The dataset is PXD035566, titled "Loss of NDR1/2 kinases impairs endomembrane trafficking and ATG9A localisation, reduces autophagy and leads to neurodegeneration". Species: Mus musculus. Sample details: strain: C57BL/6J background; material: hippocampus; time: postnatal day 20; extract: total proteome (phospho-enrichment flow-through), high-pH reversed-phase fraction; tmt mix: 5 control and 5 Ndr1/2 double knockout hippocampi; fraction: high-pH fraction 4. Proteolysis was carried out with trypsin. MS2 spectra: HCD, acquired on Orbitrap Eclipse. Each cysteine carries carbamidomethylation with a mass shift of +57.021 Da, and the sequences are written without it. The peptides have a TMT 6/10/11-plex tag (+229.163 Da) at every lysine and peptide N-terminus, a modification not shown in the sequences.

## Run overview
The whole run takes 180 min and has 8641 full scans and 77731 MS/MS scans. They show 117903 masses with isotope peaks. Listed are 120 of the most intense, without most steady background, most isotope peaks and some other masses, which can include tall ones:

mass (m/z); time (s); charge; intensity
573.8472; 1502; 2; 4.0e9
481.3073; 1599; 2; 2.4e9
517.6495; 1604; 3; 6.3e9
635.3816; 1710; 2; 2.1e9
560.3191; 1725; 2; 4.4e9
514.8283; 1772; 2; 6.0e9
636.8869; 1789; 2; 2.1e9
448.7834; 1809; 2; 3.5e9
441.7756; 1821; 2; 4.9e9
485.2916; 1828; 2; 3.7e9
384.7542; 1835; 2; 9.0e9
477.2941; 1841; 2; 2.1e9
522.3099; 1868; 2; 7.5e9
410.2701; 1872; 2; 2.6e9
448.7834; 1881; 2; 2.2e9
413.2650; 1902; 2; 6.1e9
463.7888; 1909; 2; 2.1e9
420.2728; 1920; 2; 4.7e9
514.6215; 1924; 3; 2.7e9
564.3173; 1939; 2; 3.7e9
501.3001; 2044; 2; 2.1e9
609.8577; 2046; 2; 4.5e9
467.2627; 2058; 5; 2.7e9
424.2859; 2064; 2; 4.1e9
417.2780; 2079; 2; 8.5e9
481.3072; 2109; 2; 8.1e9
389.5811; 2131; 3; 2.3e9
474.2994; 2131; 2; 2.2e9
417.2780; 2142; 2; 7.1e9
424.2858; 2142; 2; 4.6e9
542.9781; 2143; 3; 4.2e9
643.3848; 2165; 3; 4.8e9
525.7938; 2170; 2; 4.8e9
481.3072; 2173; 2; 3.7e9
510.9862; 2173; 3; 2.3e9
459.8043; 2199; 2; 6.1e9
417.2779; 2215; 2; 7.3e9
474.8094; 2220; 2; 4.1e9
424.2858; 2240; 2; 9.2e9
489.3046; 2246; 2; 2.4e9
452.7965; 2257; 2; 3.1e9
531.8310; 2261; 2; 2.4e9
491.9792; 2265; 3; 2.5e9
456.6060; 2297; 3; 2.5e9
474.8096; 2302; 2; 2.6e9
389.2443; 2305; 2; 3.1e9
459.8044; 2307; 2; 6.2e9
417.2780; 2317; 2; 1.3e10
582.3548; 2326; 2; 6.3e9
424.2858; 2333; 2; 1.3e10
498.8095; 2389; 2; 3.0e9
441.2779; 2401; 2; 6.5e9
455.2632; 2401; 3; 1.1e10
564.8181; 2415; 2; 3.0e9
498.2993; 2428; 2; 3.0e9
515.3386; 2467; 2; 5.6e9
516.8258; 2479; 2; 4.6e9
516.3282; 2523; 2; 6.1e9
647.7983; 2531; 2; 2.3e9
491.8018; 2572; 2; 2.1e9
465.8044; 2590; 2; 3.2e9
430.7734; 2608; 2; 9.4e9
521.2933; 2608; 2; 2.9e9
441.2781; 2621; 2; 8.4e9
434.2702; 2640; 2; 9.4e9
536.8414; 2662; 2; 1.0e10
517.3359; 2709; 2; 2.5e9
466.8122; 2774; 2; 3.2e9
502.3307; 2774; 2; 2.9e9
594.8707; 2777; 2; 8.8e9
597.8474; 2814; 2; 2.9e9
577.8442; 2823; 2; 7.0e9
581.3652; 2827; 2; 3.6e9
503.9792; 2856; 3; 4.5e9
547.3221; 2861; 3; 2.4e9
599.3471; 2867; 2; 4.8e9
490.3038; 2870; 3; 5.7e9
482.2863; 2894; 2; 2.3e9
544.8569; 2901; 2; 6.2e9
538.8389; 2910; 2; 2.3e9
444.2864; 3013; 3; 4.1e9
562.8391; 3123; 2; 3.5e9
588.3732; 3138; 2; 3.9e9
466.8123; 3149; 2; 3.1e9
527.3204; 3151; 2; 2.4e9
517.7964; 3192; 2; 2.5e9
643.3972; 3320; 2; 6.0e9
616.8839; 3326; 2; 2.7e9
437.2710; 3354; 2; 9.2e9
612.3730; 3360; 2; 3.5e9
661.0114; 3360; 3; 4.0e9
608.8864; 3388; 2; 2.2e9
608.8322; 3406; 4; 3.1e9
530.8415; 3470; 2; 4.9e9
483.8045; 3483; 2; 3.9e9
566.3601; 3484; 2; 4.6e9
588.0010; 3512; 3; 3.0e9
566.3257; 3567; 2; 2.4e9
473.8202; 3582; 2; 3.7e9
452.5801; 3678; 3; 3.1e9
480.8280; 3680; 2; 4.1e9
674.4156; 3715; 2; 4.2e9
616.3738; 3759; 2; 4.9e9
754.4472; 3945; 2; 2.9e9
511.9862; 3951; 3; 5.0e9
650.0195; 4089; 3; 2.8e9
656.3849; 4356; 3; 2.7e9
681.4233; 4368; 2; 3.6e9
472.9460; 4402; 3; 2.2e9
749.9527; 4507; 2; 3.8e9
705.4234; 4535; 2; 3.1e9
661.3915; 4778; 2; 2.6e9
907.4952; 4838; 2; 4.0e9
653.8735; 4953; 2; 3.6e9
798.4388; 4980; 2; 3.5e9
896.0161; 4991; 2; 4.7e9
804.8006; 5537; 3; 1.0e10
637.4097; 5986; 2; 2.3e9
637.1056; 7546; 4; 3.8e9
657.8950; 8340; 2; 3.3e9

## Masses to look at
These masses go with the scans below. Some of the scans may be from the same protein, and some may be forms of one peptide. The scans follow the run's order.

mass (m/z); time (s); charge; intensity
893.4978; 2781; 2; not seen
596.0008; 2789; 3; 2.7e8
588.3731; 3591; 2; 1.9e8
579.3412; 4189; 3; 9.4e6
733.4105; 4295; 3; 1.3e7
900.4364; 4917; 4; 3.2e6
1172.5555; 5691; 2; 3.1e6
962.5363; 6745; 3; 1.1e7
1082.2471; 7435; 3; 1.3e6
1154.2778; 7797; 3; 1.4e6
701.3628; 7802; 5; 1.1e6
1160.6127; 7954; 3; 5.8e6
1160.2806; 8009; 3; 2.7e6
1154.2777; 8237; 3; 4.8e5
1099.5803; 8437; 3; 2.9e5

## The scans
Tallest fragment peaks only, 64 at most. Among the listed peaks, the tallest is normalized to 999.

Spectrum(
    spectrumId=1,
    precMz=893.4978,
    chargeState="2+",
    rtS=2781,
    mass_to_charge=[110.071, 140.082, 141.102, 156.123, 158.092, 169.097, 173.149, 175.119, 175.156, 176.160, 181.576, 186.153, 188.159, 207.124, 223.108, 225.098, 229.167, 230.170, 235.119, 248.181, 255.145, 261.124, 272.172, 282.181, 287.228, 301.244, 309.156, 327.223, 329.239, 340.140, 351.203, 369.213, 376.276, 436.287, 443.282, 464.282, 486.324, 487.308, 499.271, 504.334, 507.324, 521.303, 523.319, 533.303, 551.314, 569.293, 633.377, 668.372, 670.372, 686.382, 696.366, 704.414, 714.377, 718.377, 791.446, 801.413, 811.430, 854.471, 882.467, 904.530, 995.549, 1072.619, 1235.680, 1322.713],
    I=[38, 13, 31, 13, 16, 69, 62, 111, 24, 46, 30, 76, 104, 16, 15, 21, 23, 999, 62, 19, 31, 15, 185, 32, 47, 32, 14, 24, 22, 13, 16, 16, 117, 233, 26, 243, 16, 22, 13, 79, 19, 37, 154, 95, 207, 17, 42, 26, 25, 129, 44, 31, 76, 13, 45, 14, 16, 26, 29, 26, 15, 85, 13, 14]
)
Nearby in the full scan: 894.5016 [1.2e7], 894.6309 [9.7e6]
First choice: PHSYPALSAEQK
Posterior probability: 99%
Interpreted peaks:
110.071  imm. H
230.170  whole tag
282.181  internal PAL
327.223  b1
369.213  internal PALS
376.276  y1
436.287  a2
464.282  b2
486.324  y2-H2O
487.308  y2-NH3
504.334  y2
523.319  a3
533.303  b3-H2O
551.314  b3
569.293  internal PALSAE
633.377  y3
686.382  a4
696.366  b4-H2O
704.414  y4
714.377  b4
791.446  y5
811.430  b5
854.471  a6
882.467  b6
904.530  y6
995.549  b7
1072.619  y8
1235.680  y9
1322.713  y10

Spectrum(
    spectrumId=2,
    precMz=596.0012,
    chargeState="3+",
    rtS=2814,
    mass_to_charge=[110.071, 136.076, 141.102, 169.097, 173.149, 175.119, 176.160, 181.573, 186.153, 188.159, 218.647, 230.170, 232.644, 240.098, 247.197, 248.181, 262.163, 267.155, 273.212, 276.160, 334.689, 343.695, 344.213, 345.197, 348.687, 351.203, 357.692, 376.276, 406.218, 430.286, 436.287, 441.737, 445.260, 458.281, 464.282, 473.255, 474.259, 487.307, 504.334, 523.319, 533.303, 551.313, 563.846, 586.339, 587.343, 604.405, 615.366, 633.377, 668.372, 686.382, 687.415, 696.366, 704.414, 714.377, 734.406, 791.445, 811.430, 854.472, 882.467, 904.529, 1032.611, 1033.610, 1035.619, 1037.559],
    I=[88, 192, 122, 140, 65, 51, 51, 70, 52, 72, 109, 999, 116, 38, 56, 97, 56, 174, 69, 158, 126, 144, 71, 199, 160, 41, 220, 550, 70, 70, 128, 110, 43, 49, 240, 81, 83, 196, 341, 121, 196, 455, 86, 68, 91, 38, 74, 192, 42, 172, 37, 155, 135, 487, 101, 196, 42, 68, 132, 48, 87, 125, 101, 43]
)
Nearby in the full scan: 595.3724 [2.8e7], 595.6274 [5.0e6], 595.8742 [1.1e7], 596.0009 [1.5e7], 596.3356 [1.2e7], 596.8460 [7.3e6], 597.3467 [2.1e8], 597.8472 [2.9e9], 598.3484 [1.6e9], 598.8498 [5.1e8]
Same neutral mass as scan 1, at another charge. Shared peaks include that scan's b5, b6, y1, y2, y3, y4, y5 and y6.
First choice: PHSYPALSAEQK
Posterior probability: 99%
Interpreted peaks:
110.071  imm. H
136.076  imm. Y
141.102  internal PA-CO
169.097  internal PA
230.170  whole tag
232.644  b2(2+)
267.155  b3-H2O(2+)
276.160  b3(2+)
348.687  b4-H2O(2+)
357.692  b4(2+)
376.276  y1
406.218  b5(2+)
436.287  a2
441.737  b6(2+)
464.282  b2
487.307  y2-NH3
504.334  y2
523.319  a3
533.303  b3-H2O
551.313  b3
615.366  y3-H2O
633.377  y3
686.382  a4
696.366  b4-H2O
704.414  y4
714.377  b4
791.445  y5
811.430  b5
854.472  a6
882.467  b6
904.529  y6

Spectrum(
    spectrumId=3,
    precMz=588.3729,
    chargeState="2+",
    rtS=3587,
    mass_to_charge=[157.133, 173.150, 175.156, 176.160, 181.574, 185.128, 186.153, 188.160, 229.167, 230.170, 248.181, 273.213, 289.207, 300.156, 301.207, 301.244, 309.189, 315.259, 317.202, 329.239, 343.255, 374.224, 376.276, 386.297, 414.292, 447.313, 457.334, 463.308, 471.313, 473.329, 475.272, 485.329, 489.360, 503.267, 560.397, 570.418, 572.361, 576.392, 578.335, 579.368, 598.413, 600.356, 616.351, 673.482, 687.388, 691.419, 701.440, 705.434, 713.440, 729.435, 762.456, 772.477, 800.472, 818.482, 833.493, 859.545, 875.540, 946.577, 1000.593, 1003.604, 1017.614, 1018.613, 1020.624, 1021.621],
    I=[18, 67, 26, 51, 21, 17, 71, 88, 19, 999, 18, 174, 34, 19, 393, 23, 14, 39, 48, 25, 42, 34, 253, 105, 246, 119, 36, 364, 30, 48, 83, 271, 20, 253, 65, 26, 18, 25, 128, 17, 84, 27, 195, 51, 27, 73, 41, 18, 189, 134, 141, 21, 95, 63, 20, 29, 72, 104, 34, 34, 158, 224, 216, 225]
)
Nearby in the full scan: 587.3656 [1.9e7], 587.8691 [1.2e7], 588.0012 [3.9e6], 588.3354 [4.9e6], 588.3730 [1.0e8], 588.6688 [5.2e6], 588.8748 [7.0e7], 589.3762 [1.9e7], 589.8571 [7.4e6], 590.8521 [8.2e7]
First choice: AIAIDSK
Posterior probability: 80%
Competing matches: ALALDSK, 5%
Mass alone cannot separate the I and L versions.
Interpreted peaks (best match):
230.170  whole tag
273.213  a1
300.156  internal AID
301.207  b1
376.276  y1
386.297  a2
414.292  b2
457.334  a3
463.308  y2
485.329  b3
570.418  a4
578.335  y3
579.368  precursor-H2O(2+)
598.413  b4
691.419  y4
713.440  b5
762.456  y5
772.477  a6
800.472  b6
875.540  y6

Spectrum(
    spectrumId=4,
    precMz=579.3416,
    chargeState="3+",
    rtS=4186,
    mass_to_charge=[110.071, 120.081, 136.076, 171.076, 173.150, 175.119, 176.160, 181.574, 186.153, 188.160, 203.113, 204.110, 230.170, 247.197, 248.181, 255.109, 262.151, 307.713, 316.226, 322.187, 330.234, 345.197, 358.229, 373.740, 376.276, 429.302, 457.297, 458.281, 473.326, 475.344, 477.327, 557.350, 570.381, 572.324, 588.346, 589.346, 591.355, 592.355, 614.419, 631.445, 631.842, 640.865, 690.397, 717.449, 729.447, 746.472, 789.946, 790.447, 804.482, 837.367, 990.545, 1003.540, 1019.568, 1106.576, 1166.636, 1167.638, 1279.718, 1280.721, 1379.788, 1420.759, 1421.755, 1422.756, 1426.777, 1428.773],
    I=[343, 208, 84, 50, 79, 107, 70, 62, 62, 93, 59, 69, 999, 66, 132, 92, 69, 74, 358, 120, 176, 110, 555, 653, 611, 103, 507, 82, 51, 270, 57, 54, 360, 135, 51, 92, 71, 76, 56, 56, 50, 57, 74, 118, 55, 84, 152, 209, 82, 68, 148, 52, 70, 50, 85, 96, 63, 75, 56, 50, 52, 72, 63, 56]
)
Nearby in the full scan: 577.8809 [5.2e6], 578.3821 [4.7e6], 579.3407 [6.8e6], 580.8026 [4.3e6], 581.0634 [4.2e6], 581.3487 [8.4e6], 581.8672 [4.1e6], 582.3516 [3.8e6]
First choice: QVLFSADDRVK
Posterior probability: 99%
Interpreted peaks:
120.081  imm. F
230.170  whole tag
307.713  y3-NH3(2+)
316.226  y3(2+)
330.234  a1
358.229  b1
373.740  y4(2+)
376.276  y1
429.302  a2
457.297  b2
475.344  y2
570.381  b3
614.419  y3-NH3
631.445  y3
717.449  b4
729.447  y4-NH3
746.472  y4
804.482  b5
990.545  b7
1019.568  y7
1166.636  y8
1167.638  y8 iso1
1279.718  y9
1280.721  y9 iso1

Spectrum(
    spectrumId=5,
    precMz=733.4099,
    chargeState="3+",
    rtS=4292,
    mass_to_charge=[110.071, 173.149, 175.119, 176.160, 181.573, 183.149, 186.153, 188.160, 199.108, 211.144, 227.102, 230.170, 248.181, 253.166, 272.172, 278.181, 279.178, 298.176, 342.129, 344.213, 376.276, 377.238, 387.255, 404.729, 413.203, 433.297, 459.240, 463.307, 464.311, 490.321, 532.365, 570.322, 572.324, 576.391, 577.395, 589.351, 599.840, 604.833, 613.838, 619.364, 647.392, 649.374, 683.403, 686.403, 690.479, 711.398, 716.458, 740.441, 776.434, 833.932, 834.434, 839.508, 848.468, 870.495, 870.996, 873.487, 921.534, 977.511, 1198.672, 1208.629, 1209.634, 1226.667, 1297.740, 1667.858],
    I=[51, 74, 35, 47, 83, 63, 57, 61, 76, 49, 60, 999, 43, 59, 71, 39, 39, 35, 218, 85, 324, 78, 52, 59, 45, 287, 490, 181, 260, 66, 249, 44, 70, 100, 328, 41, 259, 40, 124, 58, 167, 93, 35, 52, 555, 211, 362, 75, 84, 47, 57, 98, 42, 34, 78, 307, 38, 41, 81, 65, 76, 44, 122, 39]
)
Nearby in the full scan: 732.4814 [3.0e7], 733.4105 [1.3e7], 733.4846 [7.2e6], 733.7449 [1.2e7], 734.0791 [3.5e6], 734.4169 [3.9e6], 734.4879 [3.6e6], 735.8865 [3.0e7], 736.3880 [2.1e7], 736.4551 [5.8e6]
First choice: NDIRPLSNSVPEDVGK
Posterior probability: 99%
Interpreted peaks:
230.170  whole tag
298.176  internal PLS
342.129  internal PED
344.213  b1
376.276  y1
404.729  b5-NH3(2+)
413.203  internal SVPE
433.297  y2
459.240  b2
532.365  y3
570.322  b8(2+)
572.324  b3
604.833  b9-H2O(2+)
613.838  b9(2+)
647.392  y4
711.398  b4-NH3
776.434  y5
833.932  b13(2+)
834.434  b13(2+) iso1
870.495  y14(2+)
873.487  y6
921.534  b6-NH3
1198.672  a9
1209.634  b9-NH3
1226.667  b9

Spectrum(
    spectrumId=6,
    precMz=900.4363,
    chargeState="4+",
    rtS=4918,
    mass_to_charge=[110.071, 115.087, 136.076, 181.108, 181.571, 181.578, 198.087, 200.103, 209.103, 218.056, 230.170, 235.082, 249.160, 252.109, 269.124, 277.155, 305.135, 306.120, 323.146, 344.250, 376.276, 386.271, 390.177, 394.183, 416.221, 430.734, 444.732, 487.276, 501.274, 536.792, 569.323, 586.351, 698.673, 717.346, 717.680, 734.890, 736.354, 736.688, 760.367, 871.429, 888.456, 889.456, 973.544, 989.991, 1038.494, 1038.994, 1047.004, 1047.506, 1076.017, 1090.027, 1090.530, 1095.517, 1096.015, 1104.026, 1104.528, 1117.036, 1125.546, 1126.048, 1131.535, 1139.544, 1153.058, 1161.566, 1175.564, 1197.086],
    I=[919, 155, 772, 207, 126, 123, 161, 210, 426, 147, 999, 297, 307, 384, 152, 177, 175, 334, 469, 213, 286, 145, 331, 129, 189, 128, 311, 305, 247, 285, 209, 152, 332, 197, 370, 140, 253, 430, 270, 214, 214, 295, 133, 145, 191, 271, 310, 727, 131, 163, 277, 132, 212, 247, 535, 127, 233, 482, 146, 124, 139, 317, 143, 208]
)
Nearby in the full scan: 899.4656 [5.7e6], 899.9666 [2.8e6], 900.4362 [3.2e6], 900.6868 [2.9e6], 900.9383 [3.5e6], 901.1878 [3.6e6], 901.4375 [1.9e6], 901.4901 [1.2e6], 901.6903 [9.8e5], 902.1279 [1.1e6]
First choice: RAEMNGLAAQGRYEGSGDGGAAAQSLYIANHAY
Posterior probability: 90%
Interpreted peaks:
110.071  imm. H
136.076  imm. Y
200.103  internal GAA
230.170  whole tag
323.146  internal ANH
386.271  b1
390.177  y3
394.183  internal ANHA
416.221  b5(2+)
444.732  b6(2+)
501.274  b7(2+)
536.792  b8(2+)
569.323  b3-NH3
586.351  b3
717.346  b19(3+)
717.680  b19(3+) iso1
736.354  b20(3+)
736.688  b20(3+) iso1
871.429  b6-NH3
888.456  b6
1038.494  b18-NH3(2+)
1038.994  b18-NH3(2+) iso1
1047.004  b18(2+)
1047.506  b18(2+) iso1
1095.517  b20-NH3(2+)
1096.015  b20-NH3(2+) iso1
1104.026  b20(2+)
1104.528  b20(2+) iso1
1139.544  b21(2+)
1161.566  y10-H2O

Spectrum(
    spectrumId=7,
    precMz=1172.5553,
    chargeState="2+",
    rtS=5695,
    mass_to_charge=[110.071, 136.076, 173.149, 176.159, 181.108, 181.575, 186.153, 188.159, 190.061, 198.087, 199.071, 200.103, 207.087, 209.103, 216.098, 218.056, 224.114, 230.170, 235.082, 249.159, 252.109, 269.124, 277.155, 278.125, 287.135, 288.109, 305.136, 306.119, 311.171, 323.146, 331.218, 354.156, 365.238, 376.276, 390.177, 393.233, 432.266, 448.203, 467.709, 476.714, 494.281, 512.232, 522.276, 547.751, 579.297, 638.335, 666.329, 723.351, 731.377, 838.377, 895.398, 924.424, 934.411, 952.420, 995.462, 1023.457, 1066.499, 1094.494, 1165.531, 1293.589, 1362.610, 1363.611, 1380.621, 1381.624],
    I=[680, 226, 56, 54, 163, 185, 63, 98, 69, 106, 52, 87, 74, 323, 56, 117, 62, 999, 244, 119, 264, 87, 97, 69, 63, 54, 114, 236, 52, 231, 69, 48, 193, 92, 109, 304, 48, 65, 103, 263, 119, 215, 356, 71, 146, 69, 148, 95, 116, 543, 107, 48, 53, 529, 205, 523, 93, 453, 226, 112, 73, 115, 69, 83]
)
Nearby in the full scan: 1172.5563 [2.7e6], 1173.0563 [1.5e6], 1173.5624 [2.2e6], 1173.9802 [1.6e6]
First choice: YEGSGDGGAAAQSLYIANHAY
Posterior probability: 99%
Interpreted peaks:
110.071  imm. H
136.076  imm. Y
181.108  internal HA-CO
198.087  internal QS-H2O
200.103  internal AQ
209.103  internal HA
216.098  internal QS
224.114  internal NH-CO
230.170  whole tag
249.159  internal LY-CO
252.109  internal NH
269.124  internal AQS-H2O
277.155  internal LY
287.135  internal AQS
323.146  internal ANH
365.238  a1
390.177  y3
393.233  b1
494.281  a2
522.276  b2
579.297  b3
638.335  a4
666.329  b4
723.351  b5
838.377  b6
895.398  b7
924.424  a8
934.411  b8-H2O
952.420  b8
995.462  a9
1023.457  b9
1066.499  a10
1094.494  b10
1165.531  b11
1293.589  b12
1362.610  b13-H2O
1363.611  b13-H2O iso1
1380.621  b13
1381.624  b13 iso1

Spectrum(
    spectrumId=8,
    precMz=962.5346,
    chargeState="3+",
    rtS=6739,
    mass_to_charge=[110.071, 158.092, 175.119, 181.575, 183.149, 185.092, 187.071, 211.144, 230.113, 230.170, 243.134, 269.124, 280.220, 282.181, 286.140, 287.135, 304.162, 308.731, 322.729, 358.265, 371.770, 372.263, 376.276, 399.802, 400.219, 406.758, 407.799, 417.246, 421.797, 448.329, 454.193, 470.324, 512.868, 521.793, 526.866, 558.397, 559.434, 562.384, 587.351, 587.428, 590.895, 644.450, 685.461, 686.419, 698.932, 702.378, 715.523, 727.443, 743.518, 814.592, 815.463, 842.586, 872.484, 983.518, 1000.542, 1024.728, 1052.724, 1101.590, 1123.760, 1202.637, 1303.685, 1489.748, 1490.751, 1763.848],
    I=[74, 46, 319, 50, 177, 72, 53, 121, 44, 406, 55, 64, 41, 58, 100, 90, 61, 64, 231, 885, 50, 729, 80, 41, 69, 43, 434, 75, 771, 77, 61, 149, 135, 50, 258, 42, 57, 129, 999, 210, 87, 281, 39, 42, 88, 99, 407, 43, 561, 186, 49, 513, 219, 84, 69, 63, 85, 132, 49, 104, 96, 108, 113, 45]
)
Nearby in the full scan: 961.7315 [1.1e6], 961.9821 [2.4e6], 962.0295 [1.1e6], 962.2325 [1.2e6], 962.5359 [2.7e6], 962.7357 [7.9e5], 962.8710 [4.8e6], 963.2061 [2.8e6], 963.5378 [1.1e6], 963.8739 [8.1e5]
First choice: KGVVPLAGTDGETTTQGLDGLLER
Posterior probability: 99%
Interpreted peaks:
158.092  y1-NH3
175.119  y1
183.149  internal PL-CO
187.071  internal GE
211.144  internal PL
230.113  internal TQ
230.170  whole tag
243.134  internal LE
282.181  internal PLA
286.140  internal GLD
287.135  y2-NH3
304.162  y2
322.729  b2(2+)
372.263  b3(2+)
400.219  y3-NH3
417.246  y3
421.797  b4(2+)
470.324  b5(2+)
526.866  b6(2+)
559.434  a1
562.384  b7(2+)
587.351  y5
587.428  b1
590.895  b8(2+)
644.450  b2
698.932  b10(2+)
702.378  y6
715.523  a3
727.443  b11(2+)
743.518  b3
814.592  a4
815.463  y7
842.586  b4
872.484  y8
983.518  y9-NH3
1000.542  y9
1024.728  a6
1052.724  b6
1101.590  y10
1123.760  b7
1202.637  y11
1303.685  y12
1489.748  y14
1490.751  y14 iso1

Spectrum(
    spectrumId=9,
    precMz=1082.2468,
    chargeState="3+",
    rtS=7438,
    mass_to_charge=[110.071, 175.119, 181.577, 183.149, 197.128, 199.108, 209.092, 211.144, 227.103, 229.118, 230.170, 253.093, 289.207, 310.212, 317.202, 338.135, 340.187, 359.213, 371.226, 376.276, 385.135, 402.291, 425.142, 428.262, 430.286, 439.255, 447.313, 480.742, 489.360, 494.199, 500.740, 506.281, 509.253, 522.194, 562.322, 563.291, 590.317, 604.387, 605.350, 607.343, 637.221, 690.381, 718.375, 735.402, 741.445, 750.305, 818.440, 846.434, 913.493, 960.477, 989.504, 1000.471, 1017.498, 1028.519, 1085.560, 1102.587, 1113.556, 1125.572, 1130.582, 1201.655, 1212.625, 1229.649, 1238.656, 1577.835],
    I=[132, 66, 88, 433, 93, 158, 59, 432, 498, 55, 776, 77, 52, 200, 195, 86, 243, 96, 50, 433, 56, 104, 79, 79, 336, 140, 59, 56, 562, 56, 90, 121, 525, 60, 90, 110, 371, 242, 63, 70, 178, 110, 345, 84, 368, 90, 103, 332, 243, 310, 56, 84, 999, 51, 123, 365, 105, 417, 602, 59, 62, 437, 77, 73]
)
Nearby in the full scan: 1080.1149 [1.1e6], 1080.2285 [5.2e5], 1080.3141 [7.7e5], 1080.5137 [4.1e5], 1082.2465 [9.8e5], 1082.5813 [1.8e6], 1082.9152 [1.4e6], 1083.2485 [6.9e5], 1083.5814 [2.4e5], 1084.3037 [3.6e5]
First choice: SICQQNGIVPIVEPEILPDGDHDLK
Posterior probability: 99%
Interpreted peaks:
110.071  imm. H
183.149  internal PI-CO
197.128  internal VP
199.108  internal EP-CO
209.092  internal EP-H2O
211.144  internal PI
227.103  internal EP
229.118  internal VE
230.170  whole tag
253.093  internal DH
289.207  a1
310.212  internal IVP
317.202  b1
340.187  internal PEI
371.226  y4(2+)
376.276  y1
385.135  internal PDGD
402.291  a2
425.142  internal DGDH
430.286  b2
439.255  internal PIVE
489.360  y2
522.194  internal PDGDH
562.322  a3
563.291  y8(2+)
590.317  b3
604.387  y3
637.221  internal PDGDHD
690.381  a4
718.375  b4
741.445  y4
818.440  a5
846.434  b5
913.493  y6
960.477  b6
989.504  a7
1000.471  b7-NH3
1017.498  b7
1028.519  y7
1102.587  a8
1113.556  b8-NH3
1125.572  y8
1130.582  b8
1201.655  a9
1212.625  b9-NH3
1229.649  b9
1238.656  y9
1577.835  y12

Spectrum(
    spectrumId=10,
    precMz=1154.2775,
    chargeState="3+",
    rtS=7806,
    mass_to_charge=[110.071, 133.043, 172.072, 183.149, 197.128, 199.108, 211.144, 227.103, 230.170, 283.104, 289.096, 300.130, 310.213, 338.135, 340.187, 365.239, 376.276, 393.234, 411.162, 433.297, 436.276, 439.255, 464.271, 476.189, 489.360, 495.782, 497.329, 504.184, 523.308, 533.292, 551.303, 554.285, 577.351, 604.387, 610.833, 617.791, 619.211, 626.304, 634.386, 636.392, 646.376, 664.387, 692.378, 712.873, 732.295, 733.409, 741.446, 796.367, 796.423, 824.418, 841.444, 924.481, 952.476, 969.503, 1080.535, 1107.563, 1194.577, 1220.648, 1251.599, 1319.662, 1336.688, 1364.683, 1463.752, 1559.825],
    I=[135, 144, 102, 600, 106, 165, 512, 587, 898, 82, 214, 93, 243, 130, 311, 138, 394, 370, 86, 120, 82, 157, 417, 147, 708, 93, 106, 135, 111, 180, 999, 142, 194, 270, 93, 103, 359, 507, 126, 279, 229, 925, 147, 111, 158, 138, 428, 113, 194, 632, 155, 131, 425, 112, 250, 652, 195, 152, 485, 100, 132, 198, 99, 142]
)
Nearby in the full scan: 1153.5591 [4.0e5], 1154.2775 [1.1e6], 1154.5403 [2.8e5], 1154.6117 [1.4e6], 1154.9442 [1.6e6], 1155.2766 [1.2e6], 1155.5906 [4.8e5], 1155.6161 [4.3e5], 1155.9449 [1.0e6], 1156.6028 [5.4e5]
First choice: YASICQQNGIVPIVEPEILPD[Dehydrated]GDHDLK
Posterior probability: 45%
Competing matches: YASICQQNGIVPIVEPEILPDGD[Dehydrated]HDLK, 45%
Same sequence; the site is what is uncertain.
Interpreted peaks (best match):
110.071  imm. H
133.043  imm. C(cam)
172.072  internal NG
183.149  internal PI-CO
197.128  internal VP
199.108  internal EP-CO
211.144  internal PI
227.103  internal EP
230.170  whole tag
289.096  internal CQ
300.130  internal QNG
310.213  internal IVP
340.187  internal PEI
365.239  a1
376.276  y1
393.234  b1
436.276  a2
439.255  internal PIVE
464.271  b2
489.360  y2
504.184  internal PD[Dehydrated]GDH
523.308  a3
533.292  b3-H2O
551.303  b3
554.285  y8(2+)
604.387  y3
610.833  y9(2+)
619.211  internal PD[Dehydrated]GDHD
636.392  a4
646.376  b4-H2O
664.387  b4
741.446  y4
796.423  a5
824.418  b5
924.481  a6
952.476  b6
1080.535  b7
1107.563  y8
1194.577  b8
1220.648  y9
1251.599  b9
1336.688  a10
1364.683  b10
1463.752  b11
1559.825  y12

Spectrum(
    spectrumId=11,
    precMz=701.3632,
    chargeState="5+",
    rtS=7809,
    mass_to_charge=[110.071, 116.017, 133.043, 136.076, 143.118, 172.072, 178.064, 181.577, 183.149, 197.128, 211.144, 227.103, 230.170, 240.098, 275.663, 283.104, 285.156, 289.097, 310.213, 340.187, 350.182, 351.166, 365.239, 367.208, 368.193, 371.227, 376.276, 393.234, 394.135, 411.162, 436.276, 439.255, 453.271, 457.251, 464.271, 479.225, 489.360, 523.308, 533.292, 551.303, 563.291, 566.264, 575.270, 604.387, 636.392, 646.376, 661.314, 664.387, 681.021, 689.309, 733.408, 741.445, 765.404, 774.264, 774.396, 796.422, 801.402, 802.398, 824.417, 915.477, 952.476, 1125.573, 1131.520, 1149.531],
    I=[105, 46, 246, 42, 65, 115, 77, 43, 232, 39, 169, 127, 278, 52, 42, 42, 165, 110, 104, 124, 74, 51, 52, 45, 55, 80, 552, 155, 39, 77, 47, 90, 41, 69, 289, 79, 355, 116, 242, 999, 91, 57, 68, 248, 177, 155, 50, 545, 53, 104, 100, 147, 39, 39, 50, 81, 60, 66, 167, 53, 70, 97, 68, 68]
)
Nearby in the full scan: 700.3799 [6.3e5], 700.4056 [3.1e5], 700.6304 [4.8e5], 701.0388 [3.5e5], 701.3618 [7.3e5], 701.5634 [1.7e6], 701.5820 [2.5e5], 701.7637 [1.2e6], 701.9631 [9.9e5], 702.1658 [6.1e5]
Compared with scan 9, the neutral mass is about 258.06 Da heavier. The peaks in common include that scan's y1, y2, y3, y4 and y4(2+).
First choice: YASICQQNGIVPIVEPEILPDGDHDLK and an aluminium ion in place of three protons (+23.958 Da), position not fixed by the fragments
Posterior probability: 90%
Interpreted peaks:
110.071  imm. H
133.043  imm. C(cam)
136.076  imm. Y
172.072  internal NG
183.149  internal PI-CO
197.128  internal VP
211.144  internal PI
227.103  internal EP
230.170  whole tag
285.156  internal NGI
289.097  internal CQ
310.213  internal IVP
340.187  internal PEI
365.239  a1
371.227  y4(2+)
376.276  y1
393.234  b1
436.276  a2
439.255  internal PIVE
453.271  internal PEIL
457.251  y6(2+)
464.271  b2
489.360  y2
523.308  a3
533.292  b3-H2O
551.303  b3
566.264  y8-H2O(2+)
575.270  y8(2+)
604.387  y3
636.392  a4
646.376  b4-H2O
664.387  b4
689.309  internal PEILPD[Cation:Al]
741.445  y4
796.422  a5
801.402  y12(2+)
824.417  b5
952.476  b6
1131.520  y8-H2O
1149.531  y8

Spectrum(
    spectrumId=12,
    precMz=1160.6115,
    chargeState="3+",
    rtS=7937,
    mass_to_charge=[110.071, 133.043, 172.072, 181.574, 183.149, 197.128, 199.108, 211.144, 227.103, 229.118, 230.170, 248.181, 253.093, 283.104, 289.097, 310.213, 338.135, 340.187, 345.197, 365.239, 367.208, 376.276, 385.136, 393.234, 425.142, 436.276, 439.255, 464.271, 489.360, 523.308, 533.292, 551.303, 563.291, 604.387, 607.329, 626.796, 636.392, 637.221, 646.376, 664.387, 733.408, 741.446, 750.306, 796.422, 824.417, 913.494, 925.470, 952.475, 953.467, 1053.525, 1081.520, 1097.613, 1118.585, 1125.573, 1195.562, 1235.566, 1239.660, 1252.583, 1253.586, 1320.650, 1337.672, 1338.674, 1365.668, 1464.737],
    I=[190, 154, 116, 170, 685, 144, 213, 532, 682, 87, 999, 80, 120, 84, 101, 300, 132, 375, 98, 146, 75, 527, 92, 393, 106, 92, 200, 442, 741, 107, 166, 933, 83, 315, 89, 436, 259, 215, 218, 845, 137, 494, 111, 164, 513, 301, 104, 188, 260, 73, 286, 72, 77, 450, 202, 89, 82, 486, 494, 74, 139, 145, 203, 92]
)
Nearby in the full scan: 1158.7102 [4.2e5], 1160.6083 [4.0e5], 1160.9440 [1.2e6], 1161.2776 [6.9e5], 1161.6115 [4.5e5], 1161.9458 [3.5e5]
Against scan 11, this peptide measures about 22.97 Da lighter. The peaks in common include that scan's b3, b4, b5, b6, y1, y2, y3 and y4.
First choice: YASICQQ[Deamidated]NGIVPIVEPEILPDGDHDLK
Posterior probability: 55%
Competing matches: YASICQ[Deamidated]QNGIVPIVEPEILPDGDHDLK, 30%; YASICQQN[Deamidated]GIVPIVEPEILPDGDHDLK, 10%
Same sequence; the site is what is uncertain.
Interpreted peaks (best match):
110.071  imm. H
133.043  imm. C(cam)
172.072  internal NG
183.149  internal PI-CO
197.128  internal VP
199.108  internal EP-CO
211.144  internal PI
227.103  internal EP
229.118  internal VE
230.170  whole tag
253.093  internal DH
289.097  internal CQ
310.213  internal IVP
340.187  internal PEI
365.239  a1
376.276  y1
385.136  internal PDGD
393.234  b1
425.142  internal DGDH
436.276  a2
439.255  internal PIVE
464.271  b2
489.360  y2
523.308  a3
533.292  b3-H2O
551.303  b3
563.291  y8(2+)
604.387  y3
636.392  a4
637.221  internal PDGDHD
646.376  b4-H2O
664.387  b4
741.446  y4
796.422  a5
824.417  b5
913.494  y6
952.475  b6
1053.525  a7
1081.520  b7
1125.573  y8
1195.562  b8
1235.566  b9-NH3
1252.583  b9
1253.586  b9 iso1
1337.672  a10
1338.674  a10 iso1
1365.668  b10
1464.737  b11

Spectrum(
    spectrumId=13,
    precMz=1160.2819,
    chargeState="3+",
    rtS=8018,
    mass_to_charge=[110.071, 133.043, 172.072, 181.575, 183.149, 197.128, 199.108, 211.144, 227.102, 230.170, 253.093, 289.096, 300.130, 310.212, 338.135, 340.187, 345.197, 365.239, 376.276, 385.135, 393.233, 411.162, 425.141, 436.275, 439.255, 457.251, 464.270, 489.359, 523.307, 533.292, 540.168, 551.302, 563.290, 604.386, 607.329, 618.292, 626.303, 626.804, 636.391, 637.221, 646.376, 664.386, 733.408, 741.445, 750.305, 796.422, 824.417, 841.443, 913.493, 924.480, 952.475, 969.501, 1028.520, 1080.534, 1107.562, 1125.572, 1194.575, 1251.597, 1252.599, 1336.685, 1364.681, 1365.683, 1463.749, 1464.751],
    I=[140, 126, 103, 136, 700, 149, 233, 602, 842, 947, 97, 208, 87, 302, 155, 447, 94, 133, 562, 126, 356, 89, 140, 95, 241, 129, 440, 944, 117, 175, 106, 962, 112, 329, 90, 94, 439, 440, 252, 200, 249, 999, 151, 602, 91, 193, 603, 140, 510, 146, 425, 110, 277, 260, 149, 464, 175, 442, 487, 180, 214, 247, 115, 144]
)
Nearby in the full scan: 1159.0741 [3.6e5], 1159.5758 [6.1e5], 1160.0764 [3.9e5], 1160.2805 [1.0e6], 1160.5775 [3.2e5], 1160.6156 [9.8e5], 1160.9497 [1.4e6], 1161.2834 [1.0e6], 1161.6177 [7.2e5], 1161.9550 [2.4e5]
Against scan 11, the neutral mass is about 23.96 Da lighter. The peaks in common include that scan's b4, b5, b6, y1, y2, y3, y4 and y6(2+). Moved by the same mass, divided by the ion's charge: that scan's y8 to 1125.572, y8(2+) to 563.290.
First choice: YASICQQNGIVPIVEPEILPDGDHDLK
Posterior probability: 99%
Interpreted peaks:
110.071  imm. H
133.043  imm. C(cam)
172.072  internal NG
183.149  internal PI-CO
197.128  internal VP
199.108  internal EP-CO
211.144  internal PI
227.102  internal EP
230.170  whole tag
253.093  internal DH
289.096  internal CQ
300.130  internal QNG
310.212  internal IVP
340.187  internal PEI
365.239  a1
376.276  y1
385.135  internal PDGD
393.233  b1
425.141  internal DGDH
436.275  a2
439.255  internal PIVE
457.251  y6(2+)
464.270  b2
489.359  y2
523.307  a3
533.292  b3-H2O
551.302  b3
563.290  y8(2+)
604.386  y3
636.391  a4
637.221  internal PDGDHD
646.376  b4-H2O
664.386  b4
741.445  y4
796.422  a5
824.417  b5
913.493  y6
924.480  a6
952.475  b6
1028.520  y7
1080.534  b7
1107.562  y8-H2O
1125.572  y8
1194.575  b8
1251.597  b9
1252.599  b9 iso1
1336.685  a10
1364.681  b10
1365.683  b10 iso1
1463.749  b11
1464.751  b11 iso1

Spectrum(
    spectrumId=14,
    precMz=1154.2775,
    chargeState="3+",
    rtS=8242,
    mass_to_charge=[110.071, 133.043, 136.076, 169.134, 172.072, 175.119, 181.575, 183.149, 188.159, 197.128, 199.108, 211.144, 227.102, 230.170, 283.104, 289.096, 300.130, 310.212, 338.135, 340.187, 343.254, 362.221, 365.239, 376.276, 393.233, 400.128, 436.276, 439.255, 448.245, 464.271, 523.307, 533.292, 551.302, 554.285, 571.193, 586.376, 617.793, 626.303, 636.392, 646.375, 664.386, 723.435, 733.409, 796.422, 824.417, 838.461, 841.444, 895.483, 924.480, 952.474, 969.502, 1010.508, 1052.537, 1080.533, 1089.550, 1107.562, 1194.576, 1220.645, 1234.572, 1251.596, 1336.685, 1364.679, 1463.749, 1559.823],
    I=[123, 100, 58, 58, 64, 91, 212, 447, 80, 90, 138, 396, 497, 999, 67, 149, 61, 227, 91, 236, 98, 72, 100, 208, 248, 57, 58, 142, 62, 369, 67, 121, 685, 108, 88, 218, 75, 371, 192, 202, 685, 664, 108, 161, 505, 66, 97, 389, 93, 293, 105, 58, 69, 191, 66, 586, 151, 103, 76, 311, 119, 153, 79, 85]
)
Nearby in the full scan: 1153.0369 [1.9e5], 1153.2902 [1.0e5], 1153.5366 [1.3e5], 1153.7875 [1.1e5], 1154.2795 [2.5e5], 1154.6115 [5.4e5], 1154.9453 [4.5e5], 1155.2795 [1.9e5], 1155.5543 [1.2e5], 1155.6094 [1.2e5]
Compared with scan 13, the neutral mass is about 18.01 Da lighter. Shared peaks include scan 13's b5, b6, b7, b8, b9, b10, b11 and y1. Shifted by that mass, divided by the ion's charge: that scan's y3 to 586.376, y4 to 723.435, y6 to 895.483, y6(2+) to 448.245, y7 to 1010.508.
First choice: YASICQQNGIVPIVEPEILPDGDHD[Dehydrated]LK
Posterior probability: 90%
Interpreted peaks:
110.071  imm. H
133.043  imm. C(cam)
136.076  imm. Y
169.134  internal VP-CO
172.072  internal NG
183.149  internal PI-CO
197.128  internal VP
199.108  internal EP-CO
211.144  internal PI
227.102  internal EP
230.170  whole tag
289.096  internal CQ
300.130  internal QNG
310.212  internal IVP
340.187  internal PEI
362.221  y4(2+)
365.239  a1
376.276  y1
393.233  b1
436.276  a2
439.255  internal PIVE
448.245  y6(2+)
464.271  b2
523.307  a3
533.292  b3-H2O
551.302  b3
554.285  y8(2+)
586.376  y3
636.392  a4
646.375  b4-H2O
664.386  b4
723.435  y4
796.422  a5
824.417  b5
838.461  y5
895.483  y6
924.480  a6
952.474  b6
1010.508  y7
1052.537  a7
1080.533  b7
1089.550  y8-H2O
1107.562  y8
1194.576  b8
1220.645  y9
1234.572  b9-NH3
1251.596  b9
1336.685  a10
1364.679  b10
1463.749  b11
1559.823  y12

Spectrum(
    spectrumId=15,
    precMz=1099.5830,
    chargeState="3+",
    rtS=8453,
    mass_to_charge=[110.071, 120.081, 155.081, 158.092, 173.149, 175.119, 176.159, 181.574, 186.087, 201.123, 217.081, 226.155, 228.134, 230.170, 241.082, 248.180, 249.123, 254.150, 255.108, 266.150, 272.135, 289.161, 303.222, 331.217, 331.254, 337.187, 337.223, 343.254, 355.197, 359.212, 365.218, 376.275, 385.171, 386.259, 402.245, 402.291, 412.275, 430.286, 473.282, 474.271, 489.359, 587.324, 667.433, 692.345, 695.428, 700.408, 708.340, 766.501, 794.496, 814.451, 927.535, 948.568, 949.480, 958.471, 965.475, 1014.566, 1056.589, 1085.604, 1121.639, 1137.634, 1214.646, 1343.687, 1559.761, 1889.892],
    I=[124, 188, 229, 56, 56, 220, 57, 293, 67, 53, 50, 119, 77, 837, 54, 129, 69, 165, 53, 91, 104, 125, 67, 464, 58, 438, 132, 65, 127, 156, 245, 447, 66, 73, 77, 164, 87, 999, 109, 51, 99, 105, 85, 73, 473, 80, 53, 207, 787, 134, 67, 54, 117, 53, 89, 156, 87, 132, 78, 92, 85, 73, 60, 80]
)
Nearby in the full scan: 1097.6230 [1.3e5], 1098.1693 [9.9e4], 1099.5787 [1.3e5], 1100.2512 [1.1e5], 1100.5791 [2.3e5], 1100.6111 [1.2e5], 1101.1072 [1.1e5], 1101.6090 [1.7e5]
First choice: TVPPAVPGVTFLSGGQSEEEASLNLNAINR
Posterior probability: 99%
Interpreted peaks:
120.081  imm. F
155.081  internal PG
158.092  y1-NH3
175.119  y1
186.087  internal GQ
201.123  internal VT
217.081  internal SE
228.134  internal LN
230.170  whole tag
249.123  internal TF
254.150  internal VPG
266.150  internal PPA
272.135  y2-NH3
289.161  y2
303.222  a1
331.217  b1
355.197  internal PGVT
365.218  internal VPPA
402.245  y3
402.291  a2
412.275  b2-H2O
430.286  b2
473.282  y4
587.324  y5
667.433  a5
695.428  b5
700.408  y6
766.501  a6
794.496  b6
814.451  y7
927.535  y8
948.568  b8
1014.566  y9
1085.604  y10
1214.646  y11
1343.687  y12
1559.761  y14

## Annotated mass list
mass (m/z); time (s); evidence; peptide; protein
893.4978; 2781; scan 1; PHSYPALSAEQK; Aldoc
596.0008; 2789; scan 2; PHSYPALSAEQK; Aldoc
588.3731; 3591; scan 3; AIAIDSK (I or L uncertain); Sgtb (or a close relative)
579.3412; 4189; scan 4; QVLFSADDRVK; Aldoc
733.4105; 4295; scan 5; NDIRPLSNSVPEDVGK; Sgtb
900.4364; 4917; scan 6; RAEMNGLAAQGRYEGSGDGGAAAQSLYIANHAY; Aldoc
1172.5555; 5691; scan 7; YEGSGDGGAAAQSLYIANHAY; Aldoc
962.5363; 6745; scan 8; KGVVPLAGTDGETTTQGLDGLLER; Aldoc
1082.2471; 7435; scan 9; SICQQNGIVPIVEPEILPDGDHDLK; Aldoc (or a close relative)
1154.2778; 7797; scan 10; YASICQQNGIVPIVEPEILPD[Dehydrated]GDHDLK (site uncertain); Aldoc (or a close relative)
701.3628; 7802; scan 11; YASICQQNGIVPIVEPEILPDGDHDLK with an aluminium ion in place of three protons (+23.958 Da); the site is not settled; Aldoc (or a close relative)
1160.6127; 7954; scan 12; YASICQQ[Deamidated]NGIVPIVEPEILPDGDHDLK (site uncertain); Aldoc (or a close relative)
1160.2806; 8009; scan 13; YASICQQNGIVPIVEPEILPDGDHDLK; Aldoc (or a close relative)
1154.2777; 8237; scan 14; YASICQQNGIVPIVEPEILPDGDHD[Dehydrated]LK; Aldoc (or a close relative)
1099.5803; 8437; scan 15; TVPPAVPGVTFLSGGQSEEEASLNLNAINR; Aldoc

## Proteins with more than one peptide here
- Scans 1, 2, 4, 6, 7, 8, 9, 10, 11, 12, 13, 14 and 15: 8 peptides of Fructose-bisphosphate aldolase C (Aldoc, P05063). These scans cover residues 2-13, 61-71, 111-134, 174-200, 260-289 and 331-363 of its 363 residues. 2 of the peptides could also come from a close relative.
- Scans 3 and 5: 2 peptides of Small glutamine-rich tetratricopeptide repeat-containing protein beta (Sgtb, Q8VD33). These scans cover residues 69-84 and 145-151 of its 304 residues. 1 of the peptides could also come from a close relative.